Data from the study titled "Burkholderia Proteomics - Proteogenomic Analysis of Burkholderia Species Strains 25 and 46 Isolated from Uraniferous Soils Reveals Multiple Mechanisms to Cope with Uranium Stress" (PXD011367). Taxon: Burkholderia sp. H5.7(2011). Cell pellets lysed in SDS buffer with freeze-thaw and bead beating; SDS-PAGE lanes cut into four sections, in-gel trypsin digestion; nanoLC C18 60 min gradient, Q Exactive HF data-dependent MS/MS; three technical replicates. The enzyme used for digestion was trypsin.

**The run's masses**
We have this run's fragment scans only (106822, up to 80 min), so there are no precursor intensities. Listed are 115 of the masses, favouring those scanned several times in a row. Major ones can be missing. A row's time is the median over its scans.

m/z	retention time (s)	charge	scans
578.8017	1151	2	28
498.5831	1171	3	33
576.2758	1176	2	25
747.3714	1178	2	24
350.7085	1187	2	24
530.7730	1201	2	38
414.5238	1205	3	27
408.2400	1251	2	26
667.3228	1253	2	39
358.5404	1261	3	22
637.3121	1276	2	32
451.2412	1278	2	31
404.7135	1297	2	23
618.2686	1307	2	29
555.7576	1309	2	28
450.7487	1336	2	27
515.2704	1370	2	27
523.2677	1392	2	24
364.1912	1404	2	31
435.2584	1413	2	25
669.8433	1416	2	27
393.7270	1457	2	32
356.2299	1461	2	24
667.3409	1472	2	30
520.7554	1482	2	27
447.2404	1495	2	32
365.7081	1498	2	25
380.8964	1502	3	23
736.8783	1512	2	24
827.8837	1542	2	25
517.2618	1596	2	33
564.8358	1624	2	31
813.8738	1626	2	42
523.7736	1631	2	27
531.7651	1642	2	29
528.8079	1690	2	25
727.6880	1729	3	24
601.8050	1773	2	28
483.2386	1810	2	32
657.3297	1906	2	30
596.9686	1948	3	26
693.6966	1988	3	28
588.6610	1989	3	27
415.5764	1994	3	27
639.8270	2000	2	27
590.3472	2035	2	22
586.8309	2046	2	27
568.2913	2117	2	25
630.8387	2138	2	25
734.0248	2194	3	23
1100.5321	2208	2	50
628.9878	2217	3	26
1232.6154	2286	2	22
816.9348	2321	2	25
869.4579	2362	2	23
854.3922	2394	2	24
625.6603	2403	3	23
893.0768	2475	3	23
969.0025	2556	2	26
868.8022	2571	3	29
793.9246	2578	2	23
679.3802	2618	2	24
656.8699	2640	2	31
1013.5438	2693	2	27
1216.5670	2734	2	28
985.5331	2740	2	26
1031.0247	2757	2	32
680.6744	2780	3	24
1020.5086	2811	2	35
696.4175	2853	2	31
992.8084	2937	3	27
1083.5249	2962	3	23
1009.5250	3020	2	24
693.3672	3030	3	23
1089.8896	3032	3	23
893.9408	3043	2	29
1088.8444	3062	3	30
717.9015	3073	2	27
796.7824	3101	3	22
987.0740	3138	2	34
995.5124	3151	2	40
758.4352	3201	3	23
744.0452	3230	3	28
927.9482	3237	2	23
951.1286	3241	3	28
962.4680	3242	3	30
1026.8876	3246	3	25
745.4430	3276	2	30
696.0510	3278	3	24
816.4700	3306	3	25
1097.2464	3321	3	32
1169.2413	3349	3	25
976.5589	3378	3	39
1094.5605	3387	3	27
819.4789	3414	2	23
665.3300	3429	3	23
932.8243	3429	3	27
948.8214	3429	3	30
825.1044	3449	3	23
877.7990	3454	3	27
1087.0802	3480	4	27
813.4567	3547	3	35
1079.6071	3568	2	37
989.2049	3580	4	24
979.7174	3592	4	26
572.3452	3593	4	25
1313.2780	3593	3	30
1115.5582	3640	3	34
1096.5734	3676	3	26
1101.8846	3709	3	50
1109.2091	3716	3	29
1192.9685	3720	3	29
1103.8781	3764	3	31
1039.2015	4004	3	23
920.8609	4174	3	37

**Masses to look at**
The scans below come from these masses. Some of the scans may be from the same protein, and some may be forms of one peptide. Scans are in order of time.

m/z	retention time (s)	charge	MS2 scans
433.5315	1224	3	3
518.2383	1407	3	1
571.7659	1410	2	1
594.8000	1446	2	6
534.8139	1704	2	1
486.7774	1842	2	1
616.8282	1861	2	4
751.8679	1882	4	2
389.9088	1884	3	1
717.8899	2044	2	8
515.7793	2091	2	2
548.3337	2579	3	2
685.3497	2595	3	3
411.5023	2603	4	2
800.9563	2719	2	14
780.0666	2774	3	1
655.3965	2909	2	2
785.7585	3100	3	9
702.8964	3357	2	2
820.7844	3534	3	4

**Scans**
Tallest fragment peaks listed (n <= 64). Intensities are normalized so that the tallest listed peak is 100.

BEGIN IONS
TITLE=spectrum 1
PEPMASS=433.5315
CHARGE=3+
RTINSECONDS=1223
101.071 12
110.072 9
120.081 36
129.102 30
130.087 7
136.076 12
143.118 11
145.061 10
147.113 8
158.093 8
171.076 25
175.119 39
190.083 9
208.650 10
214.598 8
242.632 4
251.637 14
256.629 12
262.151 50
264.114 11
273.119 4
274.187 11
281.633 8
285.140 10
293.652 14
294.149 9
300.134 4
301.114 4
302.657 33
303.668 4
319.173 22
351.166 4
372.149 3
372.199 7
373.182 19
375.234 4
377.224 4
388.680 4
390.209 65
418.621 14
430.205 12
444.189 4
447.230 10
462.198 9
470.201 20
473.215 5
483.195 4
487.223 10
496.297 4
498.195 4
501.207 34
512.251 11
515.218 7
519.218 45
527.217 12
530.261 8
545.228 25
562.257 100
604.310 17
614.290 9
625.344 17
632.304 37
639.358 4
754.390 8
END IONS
Ion assignments: none
Call: unidentified

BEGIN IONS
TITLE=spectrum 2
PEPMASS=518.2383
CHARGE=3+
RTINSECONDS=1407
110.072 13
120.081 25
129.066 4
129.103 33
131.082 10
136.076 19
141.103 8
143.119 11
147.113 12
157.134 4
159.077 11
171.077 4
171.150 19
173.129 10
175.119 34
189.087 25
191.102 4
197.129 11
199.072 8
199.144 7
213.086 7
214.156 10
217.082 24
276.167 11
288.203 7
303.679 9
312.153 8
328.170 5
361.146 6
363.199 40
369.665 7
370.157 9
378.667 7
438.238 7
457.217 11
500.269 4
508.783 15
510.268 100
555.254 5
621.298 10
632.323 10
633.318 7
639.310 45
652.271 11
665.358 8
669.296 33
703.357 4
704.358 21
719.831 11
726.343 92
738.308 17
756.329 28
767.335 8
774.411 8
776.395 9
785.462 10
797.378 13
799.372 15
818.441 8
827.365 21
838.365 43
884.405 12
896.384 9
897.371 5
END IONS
Ion assignments: imm. F at 120.081; int. SA-CO at 131.082; int. SA at 159.077; int. ST-H2O at 171.077; y1 at 175.119; int. ST at 189.087; int. SE-H2O at 199.072; int. PD at 213.086; int. SE at 217.082; y2 at 276.167; b3 at 328.170; y3 at 363.199; b7-H2O²⁺ at 369.665; b7-NH3²⁺ at 370.157; b7²⁺ at 378.667; b4 at 457.217; y4 at 510.268; y5-H2O at 621.298; y5 at 639.310; b6-NH3 at 652.271; b6 at 669.296; y13²⁺ at 719.831; y6 at 726.343; b7 at 756.329; y7 at 797.378; a8 at 799.372; b8 at 827.365; y8 at 884.405; b9-H2O at 896.384; b9-NH3 at 897.371
Call: NGREPDSASEFSTR
Confidence in the match: 99%

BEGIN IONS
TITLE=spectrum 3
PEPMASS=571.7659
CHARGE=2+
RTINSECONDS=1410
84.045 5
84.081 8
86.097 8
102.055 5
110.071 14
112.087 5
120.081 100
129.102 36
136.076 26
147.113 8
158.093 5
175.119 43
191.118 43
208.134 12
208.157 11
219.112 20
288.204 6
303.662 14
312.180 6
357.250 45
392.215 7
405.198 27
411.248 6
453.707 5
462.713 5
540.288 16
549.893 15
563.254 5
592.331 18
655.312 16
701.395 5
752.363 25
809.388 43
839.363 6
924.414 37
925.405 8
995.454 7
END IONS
Ion assignments: imm. E-H2O at 84.045; imm. E at 102.055; imm. H at 110.071; imm. R-NH3 at 112.087; imm. F at 120.081; y1-NH3 at 158.093; y1 at 175.119; a2 at 191.118; b2 at 219.112; y2 at 312.180; y7²⁺ at 405.198; y3 at 411.248; y8-H2O²⁺ at 453.707; y8²⁺ at 462.713; y4 at 540.288; precursor-NH3²⁺ at 563.254; y5 at 655.312; y6 at 752.363; y7 at 809.388; y8 at 924.414; y9 at 995.454
Call: FADGPDEVHR
Confidence in the match: 99%

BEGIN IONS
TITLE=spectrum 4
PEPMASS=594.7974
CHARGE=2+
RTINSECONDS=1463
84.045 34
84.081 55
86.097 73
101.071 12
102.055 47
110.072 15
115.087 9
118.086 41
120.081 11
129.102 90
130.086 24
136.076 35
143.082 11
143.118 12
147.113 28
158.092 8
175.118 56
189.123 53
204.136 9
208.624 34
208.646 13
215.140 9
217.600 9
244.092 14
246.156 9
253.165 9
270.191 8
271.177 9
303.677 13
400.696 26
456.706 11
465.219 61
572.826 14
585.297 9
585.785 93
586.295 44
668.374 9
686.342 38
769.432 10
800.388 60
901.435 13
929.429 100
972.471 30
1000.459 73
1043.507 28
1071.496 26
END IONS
Ion assignments: imm. E-H2O at 84.045; imm. L/I at 86.097; imm. E at 102.055; int. AA-CO at 115.087; y1 at 118.086; int. AA at 143.082; y2 at 189.123; int. EN at 244.092; b2-NH3 at 253.165; b2 at 270.191; b7²⁺ at 400.696; b8-NH3²⁺ at 456.706; b8²⁺ at 465.219; precursor-H2O²⁺ at 585.785; b6 at 686.342; b7 at 800.388; a8 at 901.435; b8 at 929.429; a9 at 972.471; b9 at 1000.459; a10 at 1043.507; b10 at 1071.496
Call: IRTGEENEAAV
Confidence in the match: 99%

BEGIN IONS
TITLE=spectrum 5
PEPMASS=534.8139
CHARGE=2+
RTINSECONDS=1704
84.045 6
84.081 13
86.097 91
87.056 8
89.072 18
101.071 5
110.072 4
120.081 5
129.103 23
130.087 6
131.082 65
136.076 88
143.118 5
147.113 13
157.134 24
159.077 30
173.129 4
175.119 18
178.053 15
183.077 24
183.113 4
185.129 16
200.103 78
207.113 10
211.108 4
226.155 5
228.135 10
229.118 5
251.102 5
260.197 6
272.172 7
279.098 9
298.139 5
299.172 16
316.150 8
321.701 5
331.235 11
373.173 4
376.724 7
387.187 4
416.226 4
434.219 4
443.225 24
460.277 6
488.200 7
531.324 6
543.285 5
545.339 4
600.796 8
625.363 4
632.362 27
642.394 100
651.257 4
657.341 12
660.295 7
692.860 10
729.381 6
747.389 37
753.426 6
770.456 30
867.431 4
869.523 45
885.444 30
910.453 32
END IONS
Ion assignments: imm. Q-NH3 at 84.045; imm. L/I at 86.097; imm. Q at 101.071; y1 at 175.119; b2-NH3 at 183.077; b2 at 200.103; b3 at 299.172; y6²⁺ at 321.701; y7-H2O²⁺ at 376.724; y5 at 545.339; y6-NH3 at 625.363; y6 at 642.394; y7-NH3 at 753.426; y7 at 770.456; y8 at 869.523
Call: AQVQPASLVR
Confidence in the match: 99%

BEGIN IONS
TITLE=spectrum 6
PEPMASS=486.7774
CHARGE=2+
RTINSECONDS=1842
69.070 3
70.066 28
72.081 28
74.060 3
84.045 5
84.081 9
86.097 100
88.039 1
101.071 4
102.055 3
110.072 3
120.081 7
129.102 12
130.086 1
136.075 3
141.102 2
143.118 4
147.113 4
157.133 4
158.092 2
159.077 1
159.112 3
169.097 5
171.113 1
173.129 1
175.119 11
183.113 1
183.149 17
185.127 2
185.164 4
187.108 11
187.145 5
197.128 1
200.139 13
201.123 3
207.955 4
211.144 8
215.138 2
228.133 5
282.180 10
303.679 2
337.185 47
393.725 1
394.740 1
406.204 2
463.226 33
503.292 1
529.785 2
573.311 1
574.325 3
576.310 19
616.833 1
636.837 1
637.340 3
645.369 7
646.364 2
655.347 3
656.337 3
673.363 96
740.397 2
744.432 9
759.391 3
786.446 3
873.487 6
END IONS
Ion assignments: imm. P at 70.066; imm. V at 72.081; imm. L/I at 86.097; int. LG-CO at 143.118; y1-NH3 at 158.092; a2 at 159.112; b2-H2O at 169.097; int. LG at 171.113; int. SI-CO at 173.129; y1 at 175.119; int. SI-H2O at 183.113; int. IP-CO at 183.149; b2 at 187.108; int. SI at 201.123; int. IP at 211.144; int. LGG at 228.133; b3-H2O at 282.180; y7²⁺ at 337.185; y8²⁺ at 393.725; y4 at 406.204; y5 at 463.226; y6 at 576.310; y7-H2O at 655.347; y7-NH3 at 656.337; y7 at 673.363; y8 at 786.446
Call: VSIPLGGSSR
Confidence in the match: 99%

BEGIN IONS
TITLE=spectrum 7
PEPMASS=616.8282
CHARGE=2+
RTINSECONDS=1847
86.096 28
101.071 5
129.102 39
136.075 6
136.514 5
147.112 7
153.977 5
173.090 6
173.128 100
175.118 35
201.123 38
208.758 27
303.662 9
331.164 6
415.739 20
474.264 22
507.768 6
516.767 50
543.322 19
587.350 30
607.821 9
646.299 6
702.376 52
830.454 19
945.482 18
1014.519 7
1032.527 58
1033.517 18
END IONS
Ion assignments: imm. L/I at 86.096; a2 at 173.128; y1 at 175.118; b2 at 201.123; y7²⁺ at 415.739; y4 at 474.264; y9-H2O²⁺ at 507.768; y9²⁺ at 516.767; y5 at 587.350; precursor-H2O²⁺ at 607.821; b6 at 646.299; y6 at 702.376; y9-H2O at 1014.519; y9 at 1032.527
Call: SLSDKDLALDR
Confidence in the match: 99%

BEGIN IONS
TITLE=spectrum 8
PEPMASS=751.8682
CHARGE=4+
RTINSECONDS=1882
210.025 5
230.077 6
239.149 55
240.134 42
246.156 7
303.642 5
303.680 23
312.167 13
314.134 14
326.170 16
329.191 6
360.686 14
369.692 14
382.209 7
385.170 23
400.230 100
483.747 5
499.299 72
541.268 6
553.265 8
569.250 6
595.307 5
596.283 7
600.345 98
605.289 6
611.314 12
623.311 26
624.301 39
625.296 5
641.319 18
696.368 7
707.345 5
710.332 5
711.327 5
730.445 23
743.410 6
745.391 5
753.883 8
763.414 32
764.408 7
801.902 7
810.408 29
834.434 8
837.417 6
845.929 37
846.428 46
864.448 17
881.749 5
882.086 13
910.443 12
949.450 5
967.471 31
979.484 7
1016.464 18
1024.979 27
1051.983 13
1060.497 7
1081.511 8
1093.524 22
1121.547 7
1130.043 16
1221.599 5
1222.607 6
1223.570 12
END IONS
Ion assignments: none
Call: unassigned

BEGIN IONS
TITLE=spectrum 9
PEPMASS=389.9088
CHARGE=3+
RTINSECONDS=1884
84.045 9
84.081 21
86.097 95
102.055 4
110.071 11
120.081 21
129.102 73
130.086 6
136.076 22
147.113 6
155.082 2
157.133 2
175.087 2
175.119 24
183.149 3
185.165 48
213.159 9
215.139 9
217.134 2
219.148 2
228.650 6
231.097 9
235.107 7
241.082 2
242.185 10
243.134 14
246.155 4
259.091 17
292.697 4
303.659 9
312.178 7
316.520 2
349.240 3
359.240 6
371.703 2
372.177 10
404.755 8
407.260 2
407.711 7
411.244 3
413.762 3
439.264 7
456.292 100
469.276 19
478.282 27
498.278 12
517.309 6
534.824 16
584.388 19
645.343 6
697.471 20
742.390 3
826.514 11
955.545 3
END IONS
Ion assignments: imm. E-H2O at 84.045; imm. K-NH3 at 84.081; imm. L/I at 86.097; imm. E at 102.055; y1 at 175.119; a2 at 185.165; b2 at 213.159; int. IE-CO at 215.139; y4²⁺ at 228.650; int. EE-CO at 231.097; int. EE-H2O at 241.082; int. LK at 242.185; int. IE at 243.134; y2 at 246.155; int. EE at 259.091; y5²⁺ at 292.697; y6²⁺ at 349.240; y3 at 359.240; int. IEE at 372.177; y7-H2O²⁺ at 404.755; y7²⁺ at 413.762; y4-NH3 at 439.264; y4 at 456.292; y8-H2O²⁺ at 469.276; y8²⁺ at 478.282; y9²⁺ at 534.824; y5 at 584.388; y6 at 697.471; y7 at 826.514
Call: VIEELKPLAR
Confidence in the match: 99%

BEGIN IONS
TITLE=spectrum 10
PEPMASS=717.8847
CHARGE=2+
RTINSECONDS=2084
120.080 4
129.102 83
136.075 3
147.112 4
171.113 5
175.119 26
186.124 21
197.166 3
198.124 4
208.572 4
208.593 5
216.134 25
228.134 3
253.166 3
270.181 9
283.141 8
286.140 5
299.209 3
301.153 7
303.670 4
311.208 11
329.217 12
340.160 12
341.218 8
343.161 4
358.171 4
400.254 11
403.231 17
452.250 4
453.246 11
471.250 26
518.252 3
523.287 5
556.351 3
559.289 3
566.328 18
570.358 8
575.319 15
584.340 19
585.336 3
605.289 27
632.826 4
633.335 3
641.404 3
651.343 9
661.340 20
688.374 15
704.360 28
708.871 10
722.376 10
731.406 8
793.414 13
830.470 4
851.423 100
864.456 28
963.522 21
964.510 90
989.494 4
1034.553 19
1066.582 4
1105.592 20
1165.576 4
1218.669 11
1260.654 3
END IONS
Ion assignments: imm. F at 120.080; b2 at 171.113; y1 at 175.119; int. GK at 186.124; b3 at 286.140; int. GKI at 299.209; b4 at 343.161; int. GDGK at 358.171; y3 at 403.231; b5-H2O at 453.246; b5 at 471.250; y4 at 518.252; b6-H2O at 566.328; y10²⁺ at 575.319; b6 at 584.340; y5 at 605.289; y11²⁺ at 632.826; y12²⁺ at 661.340; y6 at 704.360; precursor-H2O²⁺ at 708.871; b7 at 731.406; b8 at 830.470; y7 at 851.423; y8 at 964.510; b12 at 1260.654
Call: IGDGKIFVSDVER
Confidence in the match: 99%

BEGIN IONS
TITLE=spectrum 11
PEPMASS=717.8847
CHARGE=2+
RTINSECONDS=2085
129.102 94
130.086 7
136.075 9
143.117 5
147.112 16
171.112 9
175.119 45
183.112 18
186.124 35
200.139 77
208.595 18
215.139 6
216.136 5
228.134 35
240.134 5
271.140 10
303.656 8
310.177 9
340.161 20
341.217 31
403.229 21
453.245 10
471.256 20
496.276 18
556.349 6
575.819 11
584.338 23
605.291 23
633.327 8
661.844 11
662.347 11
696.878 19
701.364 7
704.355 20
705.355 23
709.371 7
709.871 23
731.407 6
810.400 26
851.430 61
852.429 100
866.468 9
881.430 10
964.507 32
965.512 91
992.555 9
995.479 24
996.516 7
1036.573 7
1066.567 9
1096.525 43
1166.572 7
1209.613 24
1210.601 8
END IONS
Same precursor as scan 10 and at about the same time. Recurring here: scan 10's b6, b7, y1, y3, y5, y6, y7 and y8.
Ion assignments: a2 at 143.117; b2 at 171.112; y1 at 175.119; y3 at 403.229; b5-H2O at 453.245; b5 at 471.256; b6 at 584.338; y5 at 605.291; y6 at 704.355; precursor-NH3²⁺ at 709.371; b7 at 731.407; y7 at 851.430; y8 at 964.507
Call: IGDGKIFVSDVER
Confidence in the match: 99%
Likely interfering peptide: NLLTNAGQESVYK, 2+, precursor 718.88. Ions: y1 at 147.112; b2 at 228.134; y2 at 310.177; b3 at 341.217; y4 at 496.276; y7 at 810.400; y8 at 881.430; y9 at 995.479; y10 at 1096.525; y11 at 1209.613

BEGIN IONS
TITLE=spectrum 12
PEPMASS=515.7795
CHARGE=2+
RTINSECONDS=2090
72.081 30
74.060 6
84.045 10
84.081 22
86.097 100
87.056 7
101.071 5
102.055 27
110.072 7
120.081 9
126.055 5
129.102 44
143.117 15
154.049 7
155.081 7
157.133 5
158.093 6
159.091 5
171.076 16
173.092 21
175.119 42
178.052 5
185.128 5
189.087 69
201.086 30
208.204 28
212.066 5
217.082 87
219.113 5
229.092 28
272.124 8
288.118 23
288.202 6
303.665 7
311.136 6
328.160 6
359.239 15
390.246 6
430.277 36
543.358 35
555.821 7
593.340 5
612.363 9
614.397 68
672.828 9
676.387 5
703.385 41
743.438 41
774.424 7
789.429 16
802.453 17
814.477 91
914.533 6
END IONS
Ion assignments: imm. E-H2O at 84.045; imm. L/I at 86.097; imm. E at 102.055; int. AL-CO at 157.133; y1-NH3 at 158.093; int. EA-CO at 173.092; y1 at 175.119; int. AL at 185.128; a2 at 189.087; int. EA at 201.086; b2 at 217.082; int. AEA at 272.124; b3 at 288.118; y2 at 288.202; y3 at 359.239; y4 at 430.277; y5 at 543.358; y6 at 614.397; y7 at 743.438; y8 at 814.477
Call: SEAEALAALR
Confidence in the match: 99%

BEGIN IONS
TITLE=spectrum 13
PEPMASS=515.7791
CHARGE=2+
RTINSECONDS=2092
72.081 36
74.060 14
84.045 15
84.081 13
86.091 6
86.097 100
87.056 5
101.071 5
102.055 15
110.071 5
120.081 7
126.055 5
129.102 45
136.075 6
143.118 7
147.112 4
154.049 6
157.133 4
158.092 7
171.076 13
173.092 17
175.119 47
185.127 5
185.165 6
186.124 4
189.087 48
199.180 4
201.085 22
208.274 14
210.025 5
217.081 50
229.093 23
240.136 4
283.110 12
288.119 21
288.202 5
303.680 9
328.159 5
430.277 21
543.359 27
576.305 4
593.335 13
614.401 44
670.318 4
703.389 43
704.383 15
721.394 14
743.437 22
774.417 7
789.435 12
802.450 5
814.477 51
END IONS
The same precursor as scan 12 and at about the same time. Recurring here: that scan's b3, y1, y2, y4, y5, y6, y7 and y8.
Ion assignments: imm. E-H2O at 84.045; imm. L/I at 86.097; imm. E at 102.055; int. AL-CO at 157.133; y1-NH3 at 158.092; int. EA-CO at 173.092; y1 at 175.119; int. AL at 185.127; a2 at 189.087; int. EA at 201.085; b2 at 217.081; b3 at 288.119; y2 at 288.202; y4 at 430.277; y5 at 543.359; y6 at 614.401; y7 at 743.437; y8 at 814.477
Call: SEAEALAALR
Confidence in the match: 99%

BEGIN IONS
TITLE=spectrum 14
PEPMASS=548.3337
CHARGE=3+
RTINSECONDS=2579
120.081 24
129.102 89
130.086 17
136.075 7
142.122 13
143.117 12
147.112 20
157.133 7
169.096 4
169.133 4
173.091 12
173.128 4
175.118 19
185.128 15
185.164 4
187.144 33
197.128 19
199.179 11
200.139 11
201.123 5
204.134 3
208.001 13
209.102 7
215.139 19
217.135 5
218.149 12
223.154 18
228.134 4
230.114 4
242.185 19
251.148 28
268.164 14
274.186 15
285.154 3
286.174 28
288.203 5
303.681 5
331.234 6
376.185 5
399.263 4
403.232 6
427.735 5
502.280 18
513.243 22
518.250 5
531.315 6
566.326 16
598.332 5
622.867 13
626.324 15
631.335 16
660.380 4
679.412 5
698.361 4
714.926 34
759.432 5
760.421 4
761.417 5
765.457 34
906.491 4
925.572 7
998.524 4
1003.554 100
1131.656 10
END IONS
Ion assignments: imm. F at 120.081; int. AI-CO at 157.133; int. TA at 173.091; y1 at 175.118; int. AI at 185.128; a2 at 187.144; b2-H2O at 197.128; b2 at 215.139; int. IK at 242.185; b3-H2O at 268.164; y2 at 274.186; b3 at 286.174; b4 at 399.263; y3 at 403.232; y8²⁺ at 502.280; y4 at 518.250; y9²⁺ at 566.326; y10²⁺ at 622.867; y5 at 631.335; y11²⁺ at 679.412; y12²⁺ at 714.926; y6 at 759.432; y13²⁺ at 765.457; y7 at 906.491; y8 at 1003.554; y9 at 1131.656
Call: ITAIIKPFKLDEVR
Confidence in the match: 99%

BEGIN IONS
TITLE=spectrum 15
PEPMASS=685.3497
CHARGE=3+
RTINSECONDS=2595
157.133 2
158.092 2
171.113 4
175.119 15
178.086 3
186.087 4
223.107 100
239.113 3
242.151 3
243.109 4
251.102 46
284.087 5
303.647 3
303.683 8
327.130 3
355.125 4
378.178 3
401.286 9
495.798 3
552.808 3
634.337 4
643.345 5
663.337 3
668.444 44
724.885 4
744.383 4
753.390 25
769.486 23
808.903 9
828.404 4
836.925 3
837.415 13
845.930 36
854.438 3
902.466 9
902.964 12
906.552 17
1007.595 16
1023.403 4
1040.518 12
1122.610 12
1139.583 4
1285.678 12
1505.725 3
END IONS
Ion assignments: y1-NH3 at 158.092; int. IG at 171.113; y1 at 175.119; int. GQ at 186.087; a2 at 223.107; int. TH at 239.113; int. GQG at 243.109; b2 at 251.102; y3 at 401.286; y10-H2O²⁺ at 552.808; y11-H2O²⁺ at 634.337; y11²⁺ at 643.345; y6 at 668.444; y12²⁺ at 724.885; y13-H2O²⁺ at 744.383; y13²⁺ at 753.390; y7 at 769.486; y14-NH3²⁺ at 808.903; y15-H2O²⁺ at 836.925; y15-NH3²⁺ at 837.415; y15²⁺ at 845.930; y16²⁺ at 902.466; y16²⁺ iso1 at 902.964; y8 at 906.552; y9 at 1007.595; y10 at 1122.610; y11 at 1285.678
Call: SYIGQGYYDTHTPAVILR
Confidence in the match: 99%

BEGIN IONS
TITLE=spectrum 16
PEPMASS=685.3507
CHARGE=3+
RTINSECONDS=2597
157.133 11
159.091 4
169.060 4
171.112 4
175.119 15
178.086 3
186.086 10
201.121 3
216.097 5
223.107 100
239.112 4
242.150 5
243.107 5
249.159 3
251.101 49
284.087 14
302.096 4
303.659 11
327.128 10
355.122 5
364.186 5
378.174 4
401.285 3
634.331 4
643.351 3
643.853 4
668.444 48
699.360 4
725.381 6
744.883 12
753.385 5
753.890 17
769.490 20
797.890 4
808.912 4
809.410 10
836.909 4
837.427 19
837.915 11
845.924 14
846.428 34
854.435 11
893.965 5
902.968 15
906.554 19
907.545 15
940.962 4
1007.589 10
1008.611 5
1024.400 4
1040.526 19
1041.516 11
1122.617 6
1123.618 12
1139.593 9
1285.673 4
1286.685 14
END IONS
The same precursor as scan 15 and at about the same time. Recurring here: scan 15's y7, y8, y9, y10, y11, y11²⁺, y13²⁺ and y15²⁺.
Ion assignments: int. IG at 171.112; y1 at 175.119; int. GQ at 186.086; a2 at 223.107; int. TH at 239.112; int. GQG at 243.107; b2 at 251.101; b3 at 364.186; y3 at 401.285; y11-H2O²⁺ at 634.331; y11²⁺ at 643.351; y11²⁺ iso1 at 643.853; y6 at 668.444; y13-NH3²⁺ at 744.883; y13²⁺ at 753.385; y7 at 769.490; y14-NH3²⁺ at 808.912; y15-H2O²⁺ at 836.909; y15-NH3²⁺ at 837.427; y15²⁺ at 845.924; y16-NH3²⁺ at 893.965; y8 at 906.554; y9 at 1007.589; y10 at 1122.617; y11 at 1285.673
Call: SYIGQGYYDTHTPAVILR
Confidence in the match: 99%

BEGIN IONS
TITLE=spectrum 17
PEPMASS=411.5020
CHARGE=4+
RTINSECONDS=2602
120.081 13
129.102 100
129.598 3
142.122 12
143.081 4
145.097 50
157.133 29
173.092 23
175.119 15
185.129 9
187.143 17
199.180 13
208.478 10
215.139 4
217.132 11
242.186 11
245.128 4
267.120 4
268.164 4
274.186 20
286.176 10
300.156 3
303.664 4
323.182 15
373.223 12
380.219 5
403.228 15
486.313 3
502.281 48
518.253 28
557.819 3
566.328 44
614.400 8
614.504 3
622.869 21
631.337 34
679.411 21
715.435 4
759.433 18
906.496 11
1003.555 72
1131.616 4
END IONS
Same neutral mass as scan 14, at another charge and at about the same time. Shared peaks include scan 14's y5, y6, y7, y8, y8²⁺, y9²⁺, y10²⁺ and y11²⁺.
Ion assignments: imm. F at 120.081; int. TA-CO at 145.097; int. AI-CO at 157.133; int. TA at 173.092; y1 at 175.119; int. AI at 185.129; a2 at 187.143; b2 at 215.139; int. PF-CO at 217.132; int. IK at 242.186; int. PF at 245.128; b3-H2O at 268.164; y2 at 274.186; b3 at 286.176; int. KPF at 373.223; y6²⁺ at 380.219; y3 at 403.228; y8²⁺ at 502.281; y4 at 518.253; y9-NH3²⁺ at 557.819; y9²⁺ at 566.328; y10²⁺ at 622.869; y5 at 631.337; y11²⁺ at 679.411; y6 at 759.433; y7 at 906.496; y8 at 1003.555
Call: ITAIIKPFKLDEVR
Confidence in the match: 99%

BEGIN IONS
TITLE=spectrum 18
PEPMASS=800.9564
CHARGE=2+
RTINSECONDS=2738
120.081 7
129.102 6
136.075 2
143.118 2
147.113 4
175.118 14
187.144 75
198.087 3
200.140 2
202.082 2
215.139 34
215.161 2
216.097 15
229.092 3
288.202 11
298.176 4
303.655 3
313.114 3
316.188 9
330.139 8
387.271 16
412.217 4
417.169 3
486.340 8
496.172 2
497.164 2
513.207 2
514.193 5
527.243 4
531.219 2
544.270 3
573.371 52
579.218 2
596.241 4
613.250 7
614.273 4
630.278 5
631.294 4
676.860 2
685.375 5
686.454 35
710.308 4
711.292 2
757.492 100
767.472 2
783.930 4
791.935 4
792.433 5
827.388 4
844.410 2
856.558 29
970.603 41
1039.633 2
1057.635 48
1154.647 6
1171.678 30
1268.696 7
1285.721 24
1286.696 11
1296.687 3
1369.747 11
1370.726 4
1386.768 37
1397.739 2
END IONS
Ion assignments: none
Call: no reliable match

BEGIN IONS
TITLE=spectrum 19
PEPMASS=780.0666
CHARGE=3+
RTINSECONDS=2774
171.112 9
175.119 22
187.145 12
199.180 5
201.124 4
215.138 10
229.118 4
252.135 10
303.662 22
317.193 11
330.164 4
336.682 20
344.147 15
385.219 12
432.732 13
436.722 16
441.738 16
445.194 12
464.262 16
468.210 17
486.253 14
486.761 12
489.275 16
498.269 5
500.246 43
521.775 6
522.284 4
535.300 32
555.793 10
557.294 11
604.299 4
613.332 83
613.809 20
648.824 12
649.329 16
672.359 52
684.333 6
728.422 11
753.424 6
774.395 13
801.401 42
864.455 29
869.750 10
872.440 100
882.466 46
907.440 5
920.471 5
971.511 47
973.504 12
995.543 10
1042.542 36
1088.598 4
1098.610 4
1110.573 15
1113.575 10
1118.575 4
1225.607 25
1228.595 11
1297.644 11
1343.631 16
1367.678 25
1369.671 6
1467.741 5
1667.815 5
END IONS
Ion assignments: int. AV at 171.112; y1 at 175.119; int. TL-CO at 187.145; int. LD-CO at 201.124; int. TL at 215.138; int. LD at 229.118; y3 at 317.193; int. TLD at 330.164; y6²⁺ at 336.682; int. LDD at 344.147; b3 at 385.219; b8-H2O²⁺ at 432.732; y8²⁺ at 436.722; b8²⁺ at 441.738; int. TLDD at 445.194; y4 at 464.262; y9²⁺ at 486.253; b9-H2O²⁺ at 489.275; b4 at 500.246; y10²⁺ at 521.775; y5 at 535.300; b10²⁺ at 555.793; y11²⁺ at 557.294; b11-H2O²⁺ at 604.299; b5 at 613.332; b12²⁺ at 648.824; b12²⁺ iso1 at 649.329; y6 at 672.359; precursor-NH3³⁺ at 774.395; y7 at 801.401; b8-H2O at 864.455; y8 at 872.440; b8 at 882.466; y9 at 971.511; b9 at 995.543; y10 at 1042.542; b10 at 1110.573; y11 at 1113.575; b11 at 1225.607; y12 at 1228.595; y13 at 1343.631; b13 at 1367.678
Call: RLDDLPATLDDAAVAEHAFAAR
Confidence in the match: 99%

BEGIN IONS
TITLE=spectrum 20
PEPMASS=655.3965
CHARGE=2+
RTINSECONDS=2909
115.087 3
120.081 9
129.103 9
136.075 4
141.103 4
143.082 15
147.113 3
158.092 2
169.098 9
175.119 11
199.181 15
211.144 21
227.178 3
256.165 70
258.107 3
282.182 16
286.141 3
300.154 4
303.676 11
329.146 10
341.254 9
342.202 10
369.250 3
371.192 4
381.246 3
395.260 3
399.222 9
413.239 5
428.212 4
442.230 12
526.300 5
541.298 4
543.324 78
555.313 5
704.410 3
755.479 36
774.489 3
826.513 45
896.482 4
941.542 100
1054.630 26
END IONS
Ion assignments: a2 at 115.087; int. PA-CO at 141.103; b2 at 143.082; y1-NH3 at 158.092; int. PA at 169.098; y1 at 175.119; int. LI-CO at 199.181; int. IP at 211.144; int. LI at 227.178; b3 at 256.165; int. IPA at 282.182; int. DAV at 286.141; int. IDA at 300.154; a4 at 341.254; int. LID at 342.202; b4 at 369.250; int. IDAV at 399.222; int. ALID at 413.239; y5-NH3 at 526.300; y5 at 543.324; b6 at 555.313; y7 at 755.479; y8 at 826.513; y9 at 941.542; y10 at 1054.630
Call: AALIDAVIPASIR
Confidence in the match: 99%

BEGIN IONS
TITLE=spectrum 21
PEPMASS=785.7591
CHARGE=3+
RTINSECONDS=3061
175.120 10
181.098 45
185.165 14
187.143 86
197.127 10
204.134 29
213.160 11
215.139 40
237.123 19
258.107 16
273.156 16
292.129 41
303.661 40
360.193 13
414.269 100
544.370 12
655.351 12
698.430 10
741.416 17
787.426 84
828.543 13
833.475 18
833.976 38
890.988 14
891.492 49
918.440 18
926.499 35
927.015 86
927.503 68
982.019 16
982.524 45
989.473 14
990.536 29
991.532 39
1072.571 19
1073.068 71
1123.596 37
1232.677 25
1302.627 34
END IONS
Ion assignments: none
Call: unassigned

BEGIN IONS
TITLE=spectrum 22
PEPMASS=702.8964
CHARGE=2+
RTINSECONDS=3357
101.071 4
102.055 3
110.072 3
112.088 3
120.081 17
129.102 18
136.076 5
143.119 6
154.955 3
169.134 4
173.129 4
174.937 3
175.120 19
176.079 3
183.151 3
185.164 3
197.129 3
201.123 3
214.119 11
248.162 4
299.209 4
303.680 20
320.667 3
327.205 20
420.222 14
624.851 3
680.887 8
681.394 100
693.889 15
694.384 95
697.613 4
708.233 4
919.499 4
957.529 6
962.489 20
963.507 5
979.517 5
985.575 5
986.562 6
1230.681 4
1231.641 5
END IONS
Ion assignments: none
Call: no reliable match

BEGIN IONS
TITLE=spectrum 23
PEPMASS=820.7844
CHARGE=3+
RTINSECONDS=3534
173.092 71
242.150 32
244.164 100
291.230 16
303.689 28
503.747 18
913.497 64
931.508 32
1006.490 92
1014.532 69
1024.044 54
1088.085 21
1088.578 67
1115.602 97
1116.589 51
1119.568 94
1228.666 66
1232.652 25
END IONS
Ion assignments: none
Call: no confident match

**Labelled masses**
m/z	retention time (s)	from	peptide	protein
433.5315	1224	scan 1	no label	-
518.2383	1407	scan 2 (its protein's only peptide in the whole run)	NGREPDSASEFSTR	DotU family type IV/VI secretion system protein (A0ABN5CZ64) (rests on one peptide)
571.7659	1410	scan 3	FADGPDEVHR	Acyl-CoA dehydrogenase (A0AAU8UR77)
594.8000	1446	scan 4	IRTGEENEAAV	Nitrogen regulatory protein P-II (A0A081V2F3)
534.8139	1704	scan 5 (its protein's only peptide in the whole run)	AQVQPASLVR	MurR/RpiR family transcriptional regulator (A0AB74D0T8) (rests on one peptide)
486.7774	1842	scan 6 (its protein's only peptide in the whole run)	VSIPLGGSSR	XRE family transcriptional regulator (A0A1B4PSP2) (rests on one peptide)
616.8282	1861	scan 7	SLSDKDLALDR	gcvP
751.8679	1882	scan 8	no label	-
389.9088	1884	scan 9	VIEELKPLAR	Acyl-CoA dehydrogenase (A0AAU8UR77)
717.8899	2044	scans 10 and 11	IGDGKIFVSDVER	Nitrogen regulatory protein P-II (A0A081V2F3)
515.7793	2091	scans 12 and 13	SEAEALAALR	gcvP
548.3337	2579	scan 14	ITAIIKPFKLDEVR	Nitrogen regulatory protein P-II (A0A081V2F3)
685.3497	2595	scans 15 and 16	SYIGQGYYDTHTPAVILR	gcvP
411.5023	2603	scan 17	ITAIIKPFKLDEVR	Nitrogen regulatory protein P-II (A0A081V2F3)
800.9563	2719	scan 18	no label	-
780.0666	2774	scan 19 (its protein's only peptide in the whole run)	RLDDLPATLDDAAVAEHAFAAR	3'-5' exonuclease (A0AAW3N4S0) (rests on one peptide)
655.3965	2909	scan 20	AALIDAVIPASIR	gcvP
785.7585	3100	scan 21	no label	-
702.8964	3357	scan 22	no label	-
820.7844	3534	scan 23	no label	-

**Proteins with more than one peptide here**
- Scans 3 and 9: 2 peptides of Acyl-CoA dehydrogenase (WK67_01455, A0AAU8UR77, Burkholderia ubonensis). These scans cover residues 50-59 and 384-393 of its 420 residues.
- Scans 4, 10, 11, 14 and 17: 3 peptides of Nitrogen regulatory protein P-II (glnB_2, A0A081V2F3, Burkholderia cepacia). These scans cover residues 4-17, 86-98 and 102-112 of its 112 residues.
- Scans 7, 12, 13, 15, 16 and 20: 4 peptides of Glycine dehydrogenase (decarboxylating) (gcvP, A0AB74D4E1, Burkholderia ubonensis). These scans cover residues 51-63, 78-87, 98-115 and 509-519 of its 975 residues.